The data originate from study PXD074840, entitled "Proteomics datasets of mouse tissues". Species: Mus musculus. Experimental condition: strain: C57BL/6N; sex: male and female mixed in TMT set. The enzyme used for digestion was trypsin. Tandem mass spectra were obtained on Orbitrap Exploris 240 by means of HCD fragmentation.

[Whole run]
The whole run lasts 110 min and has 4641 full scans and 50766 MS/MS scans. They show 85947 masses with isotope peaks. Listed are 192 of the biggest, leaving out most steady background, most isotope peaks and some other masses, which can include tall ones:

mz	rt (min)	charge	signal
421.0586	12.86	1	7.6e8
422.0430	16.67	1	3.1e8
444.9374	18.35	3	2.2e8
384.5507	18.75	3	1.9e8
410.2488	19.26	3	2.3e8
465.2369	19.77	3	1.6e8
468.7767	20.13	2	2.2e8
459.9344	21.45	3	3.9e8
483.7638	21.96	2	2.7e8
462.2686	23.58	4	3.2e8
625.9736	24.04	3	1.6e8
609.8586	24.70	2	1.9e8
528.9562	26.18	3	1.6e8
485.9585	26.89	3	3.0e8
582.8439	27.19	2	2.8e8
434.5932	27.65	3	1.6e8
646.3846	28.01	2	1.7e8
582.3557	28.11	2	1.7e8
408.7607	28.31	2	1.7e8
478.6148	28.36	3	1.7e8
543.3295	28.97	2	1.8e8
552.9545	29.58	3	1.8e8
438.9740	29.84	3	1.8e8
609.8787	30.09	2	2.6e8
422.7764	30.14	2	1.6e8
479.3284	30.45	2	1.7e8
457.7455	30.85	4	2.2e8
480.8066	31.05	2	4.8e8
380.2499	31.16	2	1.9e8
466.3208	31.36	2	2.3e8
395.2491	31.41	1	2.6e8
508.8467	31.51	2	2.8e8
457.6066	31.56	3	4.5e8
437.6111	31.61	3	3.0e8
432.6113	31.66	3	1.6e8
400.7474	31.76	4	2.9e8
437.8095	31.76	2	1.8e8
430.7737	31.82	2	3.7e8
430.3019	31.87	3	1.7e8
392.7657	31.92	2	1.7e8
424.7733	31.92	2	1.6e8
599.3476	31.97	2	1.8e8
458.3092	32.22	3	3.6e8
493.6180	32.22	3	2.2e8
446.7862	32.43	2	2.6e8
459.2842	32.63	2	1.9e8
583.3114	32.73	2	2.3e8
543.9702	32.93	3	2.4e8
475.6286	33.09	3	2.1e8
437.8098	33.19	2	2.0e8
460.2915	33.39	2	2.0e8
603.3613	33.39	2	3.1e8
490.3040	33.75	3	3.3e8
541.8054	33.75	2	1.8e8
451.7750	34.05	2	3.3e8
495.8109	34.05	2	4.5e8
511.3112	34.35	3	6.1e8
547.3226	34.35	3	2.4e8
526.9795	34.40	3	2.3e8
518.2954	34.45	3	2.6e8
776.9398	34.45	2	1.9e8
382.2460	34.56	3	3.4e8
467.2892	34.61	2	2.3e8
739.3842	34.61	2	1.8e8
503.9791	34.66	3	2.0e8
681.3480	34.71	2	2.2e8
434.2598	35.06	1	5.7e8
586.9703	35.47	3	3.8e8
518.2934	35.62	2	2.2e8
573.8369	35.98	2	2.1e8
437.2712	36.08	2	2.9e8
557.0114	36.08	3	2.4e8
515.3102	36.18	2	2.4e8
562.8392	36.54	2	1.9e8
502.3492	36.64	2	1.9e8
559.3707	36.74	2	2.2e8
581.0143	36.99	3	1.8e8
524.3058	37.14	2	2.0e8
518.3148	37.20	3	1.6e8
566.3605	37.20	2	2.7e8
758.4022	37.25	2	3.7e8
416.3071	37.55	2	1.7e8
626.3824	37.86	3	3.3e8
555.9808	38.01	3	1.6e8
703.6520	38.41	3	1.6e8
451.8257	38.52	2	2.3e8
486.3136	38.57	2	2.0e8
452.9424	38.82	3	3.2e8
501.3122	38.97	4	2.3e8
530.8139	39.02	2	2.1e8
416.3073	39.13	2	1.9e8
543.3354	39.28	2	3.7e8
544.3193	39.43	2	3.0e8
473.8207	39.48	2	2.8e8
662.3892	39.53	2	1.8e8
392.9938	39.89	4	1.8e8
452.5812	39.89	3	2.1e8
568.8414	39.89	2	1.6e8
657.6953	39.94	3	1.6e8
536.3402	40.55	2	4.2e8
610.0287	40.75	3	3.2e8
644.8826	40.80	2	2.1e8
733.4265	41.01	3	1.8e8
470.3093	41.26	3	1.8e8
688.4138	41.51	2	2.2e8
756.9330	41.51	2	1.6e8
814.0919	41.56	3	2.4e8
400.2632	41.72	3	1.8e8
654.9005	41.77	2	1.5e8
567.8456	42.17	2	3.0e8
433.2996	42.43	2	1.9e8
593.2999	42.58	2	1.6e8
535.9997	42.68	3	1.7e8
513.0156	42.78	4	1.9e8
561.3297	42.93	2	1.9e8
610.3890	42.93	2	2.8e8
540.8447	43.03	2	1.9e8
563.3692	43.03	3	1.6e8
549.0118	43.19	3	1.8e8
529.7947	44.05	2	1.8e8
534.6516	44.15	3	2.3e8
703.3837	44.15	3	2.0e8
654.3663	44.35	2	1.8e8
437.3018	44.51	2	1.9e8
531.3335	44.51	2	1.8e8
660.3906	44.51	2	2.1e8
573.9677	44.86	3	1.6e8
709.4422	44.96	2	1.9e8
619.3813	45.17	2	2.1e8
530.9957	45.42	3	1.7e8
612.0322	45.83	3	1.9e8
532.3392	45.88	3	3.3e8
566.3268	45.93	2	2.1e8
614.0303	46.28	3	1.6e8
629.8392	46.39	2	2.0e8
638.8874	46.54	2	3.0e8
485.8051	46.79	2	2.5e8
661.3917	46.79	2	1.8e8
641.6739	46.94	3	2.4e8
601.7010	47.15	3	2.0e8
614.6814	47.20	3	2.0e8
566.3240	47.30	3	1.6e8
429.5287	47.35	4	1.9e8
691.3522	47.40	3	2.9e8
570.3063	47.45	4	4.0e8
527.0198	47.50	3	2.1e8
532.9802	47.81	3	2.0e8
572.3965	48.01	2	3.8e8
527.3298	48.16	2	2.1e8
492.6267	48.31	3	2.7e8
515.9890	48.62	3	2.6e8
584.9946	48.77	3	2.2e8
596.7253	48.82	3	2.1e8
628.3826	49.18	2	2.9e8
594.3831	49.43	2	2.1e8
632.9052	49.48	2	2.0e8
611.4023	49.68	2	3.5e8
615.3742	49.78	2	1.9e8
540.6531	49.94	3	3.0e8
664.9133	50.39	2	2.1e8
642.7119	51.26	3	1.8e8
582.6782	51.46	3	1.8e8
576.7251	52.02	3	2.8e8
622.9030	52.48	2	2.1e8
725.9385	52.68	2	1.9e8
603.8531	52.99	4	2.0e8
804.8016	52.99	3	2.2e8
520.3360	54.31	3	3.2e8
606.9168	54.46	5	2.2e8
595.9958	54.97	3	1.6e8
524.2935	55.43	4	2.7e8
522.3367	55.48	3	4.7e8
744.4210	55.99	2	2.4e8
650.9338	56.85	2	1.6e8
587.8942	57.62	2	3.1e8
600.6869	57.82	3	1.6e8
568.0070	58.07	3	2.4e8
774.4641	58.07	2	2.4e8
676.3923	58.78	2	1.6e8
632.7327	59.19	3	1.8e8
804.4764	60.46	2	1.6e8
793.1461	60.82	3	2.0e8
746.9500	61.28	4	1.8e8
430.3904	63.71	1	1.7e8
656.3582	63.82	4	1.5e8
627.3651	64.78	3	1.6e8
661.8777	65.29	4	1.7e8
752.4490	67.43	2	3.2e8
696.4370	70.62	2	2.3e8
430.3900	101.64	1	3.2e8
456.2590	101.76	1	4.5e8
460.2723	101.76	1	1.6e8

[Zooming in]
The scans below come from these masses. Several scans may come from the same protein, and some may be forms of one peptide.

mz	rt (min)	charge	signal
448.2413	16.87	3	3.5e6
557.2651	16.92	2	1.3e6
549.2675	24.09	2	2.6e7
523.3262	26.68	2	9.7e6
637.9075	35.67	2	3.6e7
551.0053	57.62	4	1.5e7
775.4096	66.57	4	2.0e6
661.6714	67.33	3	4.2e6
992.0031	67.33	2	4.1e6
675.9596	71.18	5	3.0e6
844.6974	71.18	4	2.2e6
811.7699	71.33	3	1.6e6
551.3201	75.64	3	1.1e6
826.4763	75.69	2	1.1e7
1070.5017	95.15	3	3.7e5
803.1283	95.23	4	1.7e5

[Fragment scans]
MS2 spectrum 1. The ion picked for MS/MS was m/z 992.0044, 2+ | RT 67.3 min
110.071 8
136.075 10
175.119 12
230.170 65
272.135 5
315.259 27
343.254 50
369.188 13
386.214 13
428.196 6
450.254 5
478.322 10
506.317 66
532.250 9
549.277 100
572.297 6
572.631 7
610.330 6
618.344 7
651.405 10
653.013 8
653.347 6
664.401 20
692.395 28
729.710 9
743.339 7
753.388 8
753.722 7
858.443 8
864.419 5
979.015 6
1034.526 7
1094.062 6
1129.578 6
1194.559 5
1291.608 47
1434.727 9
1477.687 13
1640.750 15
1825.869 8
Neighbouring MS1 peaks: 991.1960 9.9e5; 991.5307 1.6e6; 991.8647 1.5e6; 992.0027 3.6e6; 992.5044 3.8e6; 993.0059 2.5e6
Fragment assignments: 549.28 [y4]; 506.32 [b2]; 230.17 [tag ion]; 343.25 [b1]; 1291.61 [y11]; 692.40 [b3]; 315.26 [a1]; 664.40 [a3]; 1640.75 [y13]; 369.19 [y3-NH3]; 386.21 [y3]; 1477.69 [y12]; 175.12 [y1]; 136.08 [Imm-Y]; 478.32 [a2]; 532.25 [y4-NH3]; 1434.73 [b10]; 1034.53 [y9]; 428.20 [internal PC(+57.02)GL]; 272.14 [y2-NH3]; 864.42 [y7]; 1194.56 [y10]
Interpretation: (+229.16)-IYWPC(+57.02)GLSIDYPNR - 99%
Source protein: Low-density lipoprotein receptor-related protein 2 (Lrp2, A2ARV4)

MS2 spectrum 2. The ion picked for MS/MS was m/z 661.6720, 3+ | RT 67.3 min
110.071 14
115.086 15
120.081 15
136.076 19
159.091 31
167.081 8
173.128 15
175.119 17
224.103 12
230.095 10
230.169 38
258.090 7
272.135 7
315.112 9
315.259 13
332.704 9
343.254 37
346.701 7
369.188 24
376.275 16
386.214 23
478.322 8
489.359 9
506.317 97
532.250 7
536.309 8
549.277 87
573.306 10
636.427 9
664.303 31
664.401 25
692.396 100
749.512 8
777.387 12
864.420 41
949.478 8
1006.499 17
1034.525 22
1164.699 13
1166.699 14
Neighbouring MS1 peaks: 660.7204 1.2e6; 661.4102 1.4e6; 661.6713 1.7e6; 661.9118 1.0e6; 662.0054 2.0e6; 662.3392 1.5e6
Same neutral mass as scan 1, in a different charge state and at about the same time. Shared peaks include that scan's b1, b2, b3, y1, y3, y4, y7 and y9.
Fragment assignments: 692.40 [b3]; 506.32 [b2]; 549.28 [y4]; 864.42 [y7]; 230.17 [tag ion]; 343.25 [b1]; 664.30 [y5]; 159.09 [Imm-W]; 664.40 [a3]; 369.19 [y3-NH3]; 386.21 [y3]; 1034.53 [y9]; 136.08 [Imm-Y]; 175.12 [y1]; 1006.50 [b6]; 315.26 [a1]; 777.39 [y6]; 230.10 [internal PC(+57.02)-CO]; 315.11 [internal PC(+57.02)G]; 478.32 [a2]; 949.48 [b5]; 272.14 [y2-NH3]; 532.25 [y4-NH3]; 258.09 [internal PC(+57.02)]
Interpretation: (+229.16)-IYWPC(+57.02)GLSIDYPNR - 99%
Source protein: Low-density lipoprotein receptor-related protein 2 (Lrp2, A2ARV4)

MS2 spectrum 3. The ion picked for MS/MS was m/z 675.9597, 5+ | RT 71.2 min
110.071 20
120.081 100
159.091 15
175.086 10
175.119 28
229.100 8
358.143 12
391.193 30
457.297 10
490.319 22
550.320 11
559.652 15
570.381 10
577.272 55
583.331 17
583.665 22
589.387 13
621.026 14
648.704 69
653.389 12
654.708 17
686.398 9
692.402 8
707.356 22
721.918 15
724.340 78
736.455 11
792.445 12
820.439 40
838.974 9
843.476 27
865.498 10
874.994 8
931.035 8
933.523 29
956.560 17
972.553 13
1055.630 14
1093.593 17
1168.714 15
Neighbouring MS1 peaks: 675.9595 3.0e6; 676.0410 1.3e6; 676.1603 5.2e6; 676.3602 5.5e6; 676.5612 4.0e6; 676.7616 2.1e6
Fragment assignments: 120.08 [Imm-F]; 724.34 [y5]; 577.27 [y4]; 391.19 [y3]; 175.12 [y1]; 843.48 [b6]; 583.67 [b14+++ isotope]; 110.07 [Imm-H]; 654.71 [b16+++]; 956.56 [b7]; 583.33 [b14+++]; 159.09 [Imm-W]; 721.92 [b11++]; 559.65 [b13+++]; 1168.71 [b9]; 1055.63 [b8]; 621.03 [b15+++]; 972.55 [b16-H2O++]; 653.39 [b10++]; 570.38 [b3]; 457.30 [b2]; 838.97 [b13++]; 692.40 [b17+++]; 931.04 [b15++]
Interpretation: (+229.16)-QVIASDLVLHHPHALTLFEDSVFWTDR - 99%
Source protein: Low-density lipoprotein receptor-related protein 2 (Lrp2, A2ARV4)
Likely interfering peptide: (+229.16)-AFDSGIIPMEFVNK(+229.16), charge 3, m/z 676.04; its peaks: 490.32 [y2]; 589.39 [y3]; 707.36 [b5]; 736.46 [y4]; 820.44 [b6]; 865.50 [y5]; 933.52 [b7]; 1093.59 [y7]

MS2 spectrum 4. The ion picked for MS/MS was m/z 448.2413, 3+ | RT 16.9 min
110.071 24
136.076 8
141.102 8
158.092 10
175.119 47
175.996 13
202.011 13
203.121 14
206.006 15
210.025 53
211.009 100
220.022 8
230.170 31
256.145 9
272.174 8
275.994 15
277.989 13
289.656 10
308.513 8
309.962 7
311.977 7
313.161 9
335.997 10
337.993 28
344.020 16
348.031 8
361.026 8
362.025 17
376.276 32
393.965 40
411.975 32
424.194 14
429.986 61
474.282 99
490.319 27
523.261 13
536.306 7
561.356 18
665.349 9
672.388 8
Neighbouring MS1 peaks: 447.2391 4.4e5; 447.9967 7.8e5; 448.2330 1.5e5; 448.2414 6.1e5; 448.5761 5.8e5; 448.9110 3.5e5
Fragment assignments: 376.28 [y1]; 230.17 [tag ion]; 490.32 [y2]; 110.07 [Imm-H]; 561.36 [y3]; 424.19 [b4]; 523.26 [b5]; 672.39 [y4-NH3]
Interpretation: GTHQVMQANK(+229.16) - 99%
Source protein: Low-density lipoprotein receptor-related protein 2 (Lrp2, A2ARV4)

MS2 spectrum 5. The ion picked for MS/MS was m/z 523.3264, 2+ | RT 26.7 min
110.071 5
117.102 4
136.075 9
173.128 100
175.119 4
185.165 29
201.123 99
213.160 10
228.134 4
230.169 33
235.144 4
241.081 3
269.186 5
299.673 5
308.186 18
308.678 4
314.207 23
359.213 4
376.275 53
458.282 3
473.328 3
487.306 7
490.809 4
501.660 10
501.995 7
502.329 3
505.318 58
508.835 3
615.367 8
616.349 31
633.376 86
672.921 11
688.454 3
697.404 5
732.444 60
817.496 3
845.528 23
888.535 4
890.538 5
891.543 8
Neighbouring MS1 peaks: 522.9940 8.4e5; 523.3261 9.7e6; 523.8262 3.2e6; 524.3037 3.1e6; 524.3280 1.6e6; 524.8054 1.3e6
Fragment assignments: 173.13 [a2]; 201.12 [b2]; 633.38 [y3]; 732.44 [y4]; 505.32 [y2]; 376.28 [y1]; 230.17 [tag ion]; 616.35 [y3-NH3]; 185.17 [internal VI-CO]; 314.21 [b3]; 845.53 [y5]; 213.16 [internal VI]; 615.37 [y3-H2O]; 487.31 [y2-H2O]; 228.13 [internal VQ]
Interpretation: TVIVQEK(+229.16) - 99%
Source protein: Low-density lipoprotein receptor-related protein 2 (Lrp2, A2ARV4)

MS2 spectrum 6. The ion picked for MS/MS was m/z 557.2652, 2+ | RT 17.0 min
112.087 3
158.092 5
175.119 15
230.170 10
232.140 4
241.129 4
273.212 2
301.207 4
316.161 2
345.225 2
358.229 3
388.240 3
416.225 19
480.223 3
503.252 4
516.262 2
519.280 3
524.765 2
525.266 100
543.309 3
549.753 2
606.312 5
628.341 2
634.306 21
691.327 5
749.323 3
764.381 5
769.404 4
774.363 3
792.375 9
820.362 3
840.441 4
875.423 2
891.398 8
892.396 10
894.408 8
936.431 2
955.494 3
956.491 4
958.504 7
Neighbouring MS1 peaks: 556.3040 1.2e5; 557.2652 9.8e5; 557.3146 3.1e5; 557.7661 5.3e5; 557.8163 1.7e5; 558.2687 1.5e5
Fragment assignments: 525.27 [parent-CH4SO++]; 634.31 [b4]; 416.23 [y4-CH4SO]; 175.12 [y1]; 230.17 [tag ion]; 792.38 [b6]; 764.38 [a6]; 158.09 [y1-NH3]; 691.33 [b5]; 606.31 [a4]; 301.21 [b1]; 749.32 [y7-CH4SO]; 112.09 [Imm-R-NH3]; 519.28 [b3]; 388.24 [b2]; 480.22 [y4]; 774.36 [b6-H2O]; 273.21 [a1]
Interpretation: (+229.16)-ASMDGTM(+15.99)R - 99%
Source protein: Low-density lipoprotein receptor-related protein 2 (Lrp2, A2ARV4)

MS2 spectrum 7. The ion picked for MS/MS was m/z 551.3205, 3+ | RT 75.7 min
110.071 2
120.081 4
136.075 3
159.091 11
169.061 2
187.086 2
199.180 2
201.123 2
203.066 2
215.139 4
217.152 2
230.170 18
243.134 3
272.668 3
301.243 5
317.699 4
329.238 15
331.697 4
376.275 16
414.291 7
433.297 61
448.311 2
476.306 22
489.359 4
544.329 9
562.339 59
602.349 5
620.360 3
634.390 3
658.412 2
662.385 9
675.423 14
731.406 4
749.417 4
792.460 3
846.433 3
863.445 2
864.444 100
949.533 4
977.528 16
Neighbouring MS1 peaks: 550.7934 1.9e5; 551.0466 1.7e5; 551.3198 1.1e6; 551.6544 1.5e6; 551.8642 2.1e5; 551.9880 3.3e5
Fragment assignments: 864.44 [b5]; 433.30 [y2]; 562.34 [y3]; 476.31 [b2]; 230.17 [tag ion]; 977.53 [b6]; 376.28 [y1]; 329.24 [b1]; 675.42 [y4]; 159.09 [Imm-W]; 662.39 [b3]; 544.33 [y3-H2O]; 301.24 [a1]; 215.14 [internal LE-CO]; 749.42 [b4]; 731.41 [b4-H2O]; 120.08 [Imm-F]; 949.53 [a6]; 243.13 [internal LE]; 272.67 [y3-H2O++]; 846.43 [b5-H2O]; 634.39 [a3]; 448.31 [a2]; 217.15 [y2++]; 203.07 [internal SD]
Interpretation: (+229.16)-VFWSDLLEGK(+229.16) - 99%
Source protein: Low-density lipoprotein receptor-related protein 2 (Lrp2, A2ARV4)

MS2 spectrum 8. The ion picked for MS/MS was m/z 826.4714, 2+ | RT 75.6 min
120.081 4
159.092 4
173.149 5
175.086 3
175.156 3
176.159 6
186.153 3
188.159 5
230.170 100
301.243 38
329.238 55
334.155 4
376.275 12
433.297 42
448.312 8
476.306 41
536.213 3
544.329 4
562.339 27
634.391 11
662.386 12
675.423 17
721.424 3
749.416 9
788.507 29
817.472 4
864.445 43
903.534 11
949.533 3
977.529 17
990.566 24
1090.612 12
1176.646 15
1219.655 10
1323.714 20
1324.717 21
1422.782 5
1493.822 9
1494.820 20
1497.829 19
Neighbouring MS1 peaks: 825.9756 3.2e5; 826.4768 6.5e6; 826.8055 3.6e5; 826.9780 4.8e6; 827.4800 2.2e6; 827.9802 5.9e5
Same neutral mass as scan 7, at another charge and at about the same time. The peaks in common include that scan's b3, b4, b5, b6, y1, y2, y3 and y4.
Fragment assignments: 230.17 [tag ion]; 329.24 [b1]; 864.45 [b5]; 433.30 [y2]; 476.31 [b2]; 301.24 [a1]; 788.51 [y5]; 562.34 [y3]; 990.57 [y7]; 1324.72 [y9 isotope]; 1323.71 [y9]; 977.53 [b6]; 675.42 [y4]; 1176.65 [y8]; 376.28 [y1]; 662.39 [b3]; 1090.61 [b7]; 903.53 [y6]; 634.39 [a3]; 1219.66 [b8]; 749.42 [b4]; 448.31 [a2]; 120.08 [Imm-F]; 817.47 [parent-H2O++]; 159.09 [Imm-W]; 334.16 [internal FW]; 544.33 [y3-H2O]; 721.42 [a4]; 536.21 [internal FWSD]; 949.53 [a6]
Interpretation: (+229.16)-VFWSDLLEGK(+229.16) - 90%
Source protein: Low-density lipoprotein receptor-related protein 2 (Lrp2, A2ARV4)

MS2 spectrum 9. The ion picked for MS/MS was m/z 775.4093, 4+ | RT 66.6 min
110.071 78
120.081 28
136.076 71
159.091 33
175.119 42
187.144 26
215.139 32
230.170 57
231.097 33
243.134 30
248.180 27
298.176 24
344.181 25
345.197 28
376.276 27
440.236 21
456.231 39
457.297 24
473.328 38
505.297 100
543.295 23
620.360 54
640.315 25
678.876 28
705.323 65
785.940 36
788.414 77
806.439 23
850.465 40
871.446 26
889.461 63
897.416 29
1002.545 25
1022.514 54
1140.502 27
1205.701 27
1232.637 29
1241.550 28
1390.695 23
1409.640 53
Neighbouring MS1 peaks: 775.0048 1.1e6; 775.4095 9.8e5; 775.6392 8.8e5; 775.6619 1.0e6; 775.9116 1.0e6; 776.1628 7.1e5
Fragment assignments: 110.07 [Imm-H]; 136.08 [Imm-Y]; 230.17 [tag ion]; 1022.51 [b6]; 620.36 [b3]; 175.12 [y1]; 850.47 [y13++]; 456.23 [y4]; 785.94 [y12++]; 231.10 [internal ET]; 159.09 [Imm-W]; 215.14 [internal TL]; 243.13 [internal LE]; 678.88 [y10++]; 187.14 [internal TL-CO]; 344.18 [internal TLE]; 457.30 [b2]; 806.44 [b4]
Interpretation: (+229.16)-NIYWTDYTLETIEVSK(+229.16)IDGSHR - 90%
Source protein: Low-density lipoprotein receptor-related protein 2 (Lrp2, A2ARV4)

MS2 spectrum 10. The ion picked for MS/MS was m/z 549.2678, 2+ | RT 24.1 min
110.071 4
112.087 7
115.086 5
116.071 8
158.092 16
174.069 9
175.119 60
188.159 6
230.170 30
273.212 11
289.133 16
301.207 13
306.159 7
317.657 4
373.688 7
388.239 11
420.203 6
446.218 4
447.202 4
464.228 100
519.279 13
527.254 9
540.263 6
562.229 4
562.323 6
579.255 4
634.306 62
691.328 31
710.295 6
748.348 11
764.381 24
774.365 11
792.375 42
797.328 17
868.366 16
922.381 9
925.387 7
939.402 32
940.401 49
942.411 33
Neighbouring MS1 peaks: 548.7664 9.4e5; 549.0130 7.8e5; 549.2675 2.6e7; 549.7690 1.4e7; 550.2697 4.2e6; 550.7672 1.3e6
Compared with scan 6, the neutral mass is about 15.99 Da lighter. Recurring here: scan 6's b1, b2, b3, b4, b5, b6 and y1. Moved by the same mass: that scan's y4 to 464.23.
Fragment assignments: 464.23 [y4]; 634.31 [b4]; 175.12 [y1]; 792.38 [b6]; 691.33 [b5]; 230.17 [tag ion]; 764.38 [a6]; 797.33 [y7]; 158.09 [y1-NH3]; 289.13 [y2-NH3]; 519.28 [b3]; 301.21 [b1]; 774.37 [b6-H2O]; 388.24 [b2]; 273.21 [a1]; 306.16 [y2]; 112.09 [Imm-R-NH3]; 540.26 [parent-H2O++]; 710.30 [y6]; 447.20 [y4-NH3]; 562.23 [y5-NH3]; 446.22 [y4-H2O]; 579.26 [y5]
Interpretation: (+229.16)-ASMDGTMR - 99%
Source protein: Low-density lipoprotein receptor-related protein 2 (Lrp2, A2ARV4)

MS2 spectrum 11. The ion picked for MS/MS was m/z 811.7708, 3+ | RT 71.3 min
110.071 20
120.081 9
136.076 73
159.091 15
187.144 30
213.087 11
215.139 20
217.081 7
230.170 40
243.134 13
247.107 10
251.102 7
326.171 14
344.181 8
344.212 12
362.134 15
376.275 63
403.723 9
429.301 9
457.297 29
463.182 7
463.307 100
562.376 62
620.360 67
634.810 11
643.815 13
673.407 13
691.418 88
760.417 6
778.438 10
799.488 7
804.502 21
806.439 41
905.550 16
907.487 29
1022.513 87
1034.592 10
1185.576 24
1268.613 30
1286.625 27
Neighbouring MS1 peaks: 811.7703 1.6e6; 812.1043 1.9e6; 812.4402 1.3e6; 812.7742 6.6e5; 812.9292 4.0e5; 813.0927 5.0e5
Relative to scan 9, the neutral mass is about 665.32 Da lighter. The peaks in common include scan 9's b2, b3, b4 and b6.
Fragment assignments: 463.31 [y2]; 691.42 [y4]; 1022.51 [b6]; 136.08 [Imm-Y]; 620.36 [b3]; 376.28 [y1]; 562.38 [y3]; 806.44 [b4]; 230.17 [tag ion]; 187.14 [internal TL-CO]; 1268.61 [b8-H2O]; 457.30 [b2]; 907.49 [b5]; 1286.63 [b8]; 1185.58 [b7]; 804.50 [y5]; 215.14 [internal TL]; 905.55 [y6]; 159.09 [Imm-W]; 326.17 [internal TLE-H2O]; 243.13 [internal LE]; 673.41 [y4-H2O]; 344.21 [b1]; 1034.59 [y7]; 429.30 [a2]; 344.18 [internal TLE]; 217.08 [internal TD]
Interpretation: (+229.16)-NIYWTDYTLETIEVSK(+229.16) - 99%
Source protein: Low-density lipoprotein receptor-related protein 2 (Lrp2, A2ARV4)

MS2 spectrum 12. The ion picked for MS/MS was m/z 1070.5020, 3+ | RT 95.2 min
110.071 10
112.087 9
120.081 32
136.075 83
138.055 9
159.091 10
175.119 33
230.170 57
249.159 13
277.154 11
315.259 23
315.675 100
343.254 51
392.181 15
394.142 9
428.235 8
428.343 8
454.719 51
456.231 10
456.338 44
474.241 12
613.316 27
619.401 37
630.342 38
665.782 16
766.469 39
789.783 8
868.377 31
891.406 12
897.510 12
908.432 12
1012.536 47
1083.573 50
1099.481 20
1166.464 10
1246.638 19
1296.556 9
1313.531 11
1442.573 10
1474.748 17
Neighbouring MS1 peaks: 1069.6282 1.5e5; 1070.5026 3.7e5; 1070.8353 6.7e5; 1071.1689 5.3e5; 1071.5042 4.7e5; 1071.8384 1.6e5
Fragment assignments: 315.68 [y5++]; 136.08 [Imm-Y]; 230.17 [tag ion]; 454.72 [y7++]; 343.25 [b1]; 1083.57 [b7]; 1012.54 [b6]; 456.34 [b2]; 766.47 [b4]; 630.34 [y5]; 619.40 [b3]; 175.12 [y1]; 120.08 [Imm-F]; 868.38 [y13++]; 613.32 [y5-NH3]; 315.26 [a1]; 1099.48 [y17++]; 1246.64 [b8]; 1474.75 [b10]; 665.78 [y10++]; 392.18 [internal YLD]; 249.16 [internal IY-CO]; 897.51 [b5]; 891.41 [y7-NH3]; 908.43 [y7]; 277.15 [internal IY]; 1313.53 [y10-NH3]; 456.23 [internal GQNR]; 1166.46 [y9-NH3]; 1442.57 [y11-NH3]; 394.14 [internal FMD]; 112.09 [Imm-R-NH3]; 428.24 [y3-NH3]; 428.34 [a2]
Interpretation: (+229.16)-LIYFMDAYLDYIEFC(+57.02)DYDGQNRR - 99%
Source protein: Low-density lipoprotein receptor-related protein 2 (Lrp2, A2ARV4)

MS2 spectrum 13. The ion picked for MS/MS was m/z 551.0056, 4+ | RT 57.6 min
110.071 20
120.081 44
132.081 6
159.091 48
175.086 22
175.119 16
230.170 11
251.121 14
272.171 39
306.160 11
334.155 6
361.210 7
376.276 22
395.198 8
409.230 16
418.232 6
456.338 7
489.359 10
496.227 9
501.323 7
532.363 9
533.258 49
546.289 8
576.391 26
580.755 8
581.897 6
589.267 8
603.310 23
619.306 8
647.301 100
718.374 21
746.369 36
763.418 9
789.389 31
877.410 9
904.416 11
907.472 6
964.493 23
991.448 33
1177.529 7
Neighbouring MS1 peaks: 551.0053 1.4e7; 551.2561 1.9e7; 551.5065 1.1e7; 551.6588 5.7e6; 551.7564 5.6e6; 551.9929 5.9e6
Fragment assignments: 647.30 [b4]; 533.26 [b3]; 159.09 [Imm-W]; 120.08 [Imm-F]; 272.17 [y2]; 746.37 [b5]; 991.45 [y8]; 789.39 [y6]; 603.31 [y5]; 718.37 [a5]; 110.07 [Imm-H]; 409.23 [y3]; 175.12 [y1]; 306.16 [internal FW-CO]; 904.42 [y7]; 230.17 [tag ion]; 496.23 [y8++]; 877.41 [b6]; 619.31 [a4]; 589.27 [y9++]; 580.76 [y9-NH3++]; 546.29 [y4]; 395.20 [y6++]; 1177.53 [y9]; 361.21 [b1]; 334.16 [internal FW]; 418.23 [b2]
Interpretation: (+229.16)-MGDNVMFWSDWGHHPR - 99%
Source protein: Low-density lipoprotein receptor-related protein 2 (Lrp2, A2ARV4)
Likely interfering peptide: (+229.16)-GITFDSGGISIK(+229.16), charge 3, m/z 551.66; its peaks: 376.28 [y1]; 489.36 [y2]; 501.32 [b3]; 576.39 [y3]; 763.42 [b5]; 907.47 [b7]; 964.49 [b8]

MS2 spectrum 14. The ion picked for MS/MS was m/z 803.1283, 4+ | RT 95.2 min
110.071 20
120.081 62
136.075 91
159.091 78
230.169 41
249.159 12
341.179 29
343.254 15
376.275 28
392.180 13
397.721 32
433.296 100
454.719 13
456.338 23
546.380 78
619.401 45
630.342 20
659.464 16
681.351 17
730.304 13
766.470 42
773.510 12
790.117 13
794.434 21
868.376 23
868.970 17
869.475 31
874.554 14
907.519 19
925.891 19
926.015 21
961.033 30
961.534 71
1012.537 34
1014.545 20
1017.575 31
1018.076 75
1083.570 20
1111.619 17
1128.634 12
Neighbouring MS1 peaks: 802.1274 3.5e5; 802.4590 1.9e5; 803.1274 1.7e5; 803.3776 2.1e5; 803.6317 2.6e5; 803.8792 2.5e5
The same neutral mass as scan 12, in a different charge state and at about the same time. The peaks in common include that scan's b2, b3, b4, b6, b7, y5, y7++ and y13++.
Fragment assignments: 136.08 [Imm-Y]; 120.08 [Imm-F]; 619.40 [b3]; 766.47 [b4]; 230.17 [tag ion]; 1012.54 [b6]; 456.34 [b2]; 868.38 [y13++]; 630.34 [y5]; 1083.57 [b7]; 925.89 [y14++]; 343.25 [b1]; 392.18 [internal YLD]; 730.30 [y11++]; 454.72 [y7++]
Interpretation: (+229.16)-LIYFMDAYLDYIEFC(+57.02)DYDGQNRR - 99%
Source protein: Low-density lipoprotein receptor-related protein 2 (Lrp2, A2ARV4)

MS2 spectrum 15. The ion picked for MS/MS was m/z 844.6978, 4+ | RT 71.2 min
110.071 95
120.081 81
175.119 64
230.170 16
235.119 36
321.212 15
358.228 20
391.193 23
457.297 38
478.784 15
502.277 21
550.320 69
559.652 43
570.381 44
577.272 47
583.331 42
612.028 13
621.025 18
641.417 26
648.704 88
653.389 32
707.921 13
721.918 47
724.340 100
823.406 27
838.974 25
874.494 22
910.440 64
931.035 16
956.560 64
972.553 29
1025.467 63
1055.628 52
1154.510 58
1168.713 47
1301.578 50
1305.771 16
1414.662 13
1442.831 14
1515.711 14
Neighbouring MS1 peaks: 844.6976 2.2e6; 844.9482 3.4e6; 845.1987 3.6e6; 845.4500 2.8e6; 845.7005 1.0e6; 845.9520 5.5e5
The same neutral mass as scan 3, in a different charge state and at about the same time. The peaks in common include that scan's b13+++, b14+++, b15++, b15+++, y1, y3, y4 and y5.
Fragment assignments: 724.34 [y5]; 110.07 [Imm-H]; 120.08 [Imm-F]; 956.56 [b7]; 910.44 [y7]; 175.12 [y1]; 1025.47 [y8]; 1154.51 [y9]; 1055.63 [b8]; 1301.58 [y10]; 721.92 [b11++]; 1168.71 [b9]; 577.27 [y4]; 570.38 [b3]; 559.65 [b13+++]; 583.33 [b14+++]; 457.30 [b2]; 235.12 [internal HP]; 653.39 [b10++]; 972.55 [b16-H2O++]; 823.41 [y6]; 641.42 [b4]; 838.97 [b13++]; 391.19 [y3]; 874.49 [b14++]; 358.23 [b1]; 621.03 [b15+++]; 1305.77 [b10]; 931.04 [b15++]; 230.17 [tag ion]; 1442.83 [b11]; 1515.71 [y12]; 1414.66 [y11]
Interpretation: (+229.16)-QVIASDLVLHHPHALTLFEDSVFWTDR - 99%
Source protein: Low-density lipoprotein receptor-related protein 2 (Lrp2, A2ARV4)

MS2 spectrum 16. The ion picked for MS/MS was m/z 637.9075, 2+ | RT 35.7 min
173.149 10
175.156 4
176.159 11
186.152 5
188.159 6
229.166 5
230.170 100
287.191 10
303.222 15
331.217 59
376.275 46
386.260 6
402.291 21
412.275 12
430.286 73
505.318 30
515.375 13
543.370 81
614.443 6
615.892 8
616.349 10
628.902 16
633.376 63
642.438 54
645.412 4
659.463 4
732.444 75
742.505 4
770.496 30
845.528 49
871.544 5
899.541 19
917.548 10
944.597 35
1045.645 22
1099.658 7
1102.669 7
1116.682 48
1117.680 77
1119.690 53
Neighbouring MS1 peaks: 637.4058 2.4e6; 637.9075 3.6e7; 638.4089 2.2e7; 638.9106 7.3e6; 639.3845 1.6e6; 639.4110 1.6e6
Against scan 5, the neutral mass is about 229.16 Da heavier. The peaks in common include that scan's y1, y2, y3, y4 and y5. Moved by the same mass: scan 5's b2 to 430.29, b3 to 543.37.
Fragment assignments: 230.17 [tag ion]; 543.37 [b3]; 732.44 [y4]; 430.29 [b2]; 633.38 [y3]; 331.22 [b1]; 642.44 [b4]; 845.53 [y5]; 376.28 [y1]; 944.60 [y6]; 770.50 [b5]; 505.32 [y2]; 402.29 [a2]; 899.54 [b6]; 628.90 [parent-H2O++]; 303.22 [a1]; 515.38 [a3]; 412.28 [b2-H2O]; 616.35 [y3-NH3]; 614.44 [a4]; 871.54 [a6]; 742.51 [a5]
Interpretation: (+229.16)-TVIVQEK(+229.16) - 99%
Source protein: Low-density lipoprotein receptor-related protein 2 (Lrp2, A2ARV4)

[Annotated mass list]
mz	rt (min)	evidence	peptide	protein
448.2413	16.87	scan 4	GTHQVMQANK(+229.16)	Lrp2
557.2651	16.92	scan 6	(+229.16)-ASMDGTM(+15.99)R	Lrp2
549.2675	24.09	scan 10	(+229.16)-ASMDGTMR	Lrp2
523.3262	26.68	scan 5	TVIVQEK(+229.16)	Lrp2
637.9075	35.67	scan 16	(+229.16)-TVIVQEK(+229.16)	Lrp2
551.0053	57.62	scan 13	(+229.16)-MGDNVMFWSDWGHHPR	Lrp2
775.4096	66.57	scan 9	(+229.16)-NIYWTDYTLETIEVSK(+229.16)IDGSHR	Lrp2
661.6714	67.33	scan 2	(+229.16)-IYWPC(+57.02)GLSIDYPNR	Lrp2
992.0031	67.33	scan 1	(+229.16)-IYWPC(+57.02)GLSIDYPNR	Lrp2
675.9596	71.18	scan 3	(+229.16)-QVIASDLVLHHPHALTLFEDSVFWTDR	Lrp2
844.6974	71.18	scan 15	(+229.16)-QVIASDLVLHHPHALTLFEDSVFWTDR	Lrp2
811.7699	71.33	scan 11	(+229.16)-NIYWTDYTLETIEVSK(+229.16)	Lrp2
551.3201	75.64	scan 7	(+229.16)-VFWSDLLEGK(+229.16)	Lrp2
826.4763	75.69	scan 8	(+229.16)-VFWSDLLEGK(+229.16)	Lrp2
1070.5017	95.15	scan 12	(+229.16)-LIYFMDAYLDYIEFC(+57.02)DYDGQNRR	Lrp2
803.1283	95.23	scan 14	(+229.16)-LIYFMDAYLDYIEFC(+57.02)DYDGQNRR	Lrp2

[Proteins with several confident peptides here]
- Scans 1, 2, 3, 4, 5, 6, 7, 8, 9, 10, 11, 12, 13, 14, 15 and 16: 10 peptides of Low-density lipoprotein receptor-related protein 2 (Lrp2, A2ARV4). These scans cover residues 1481-1490, 1523-1544, 1564-1579 and 1583-1671 of its 4660 residues.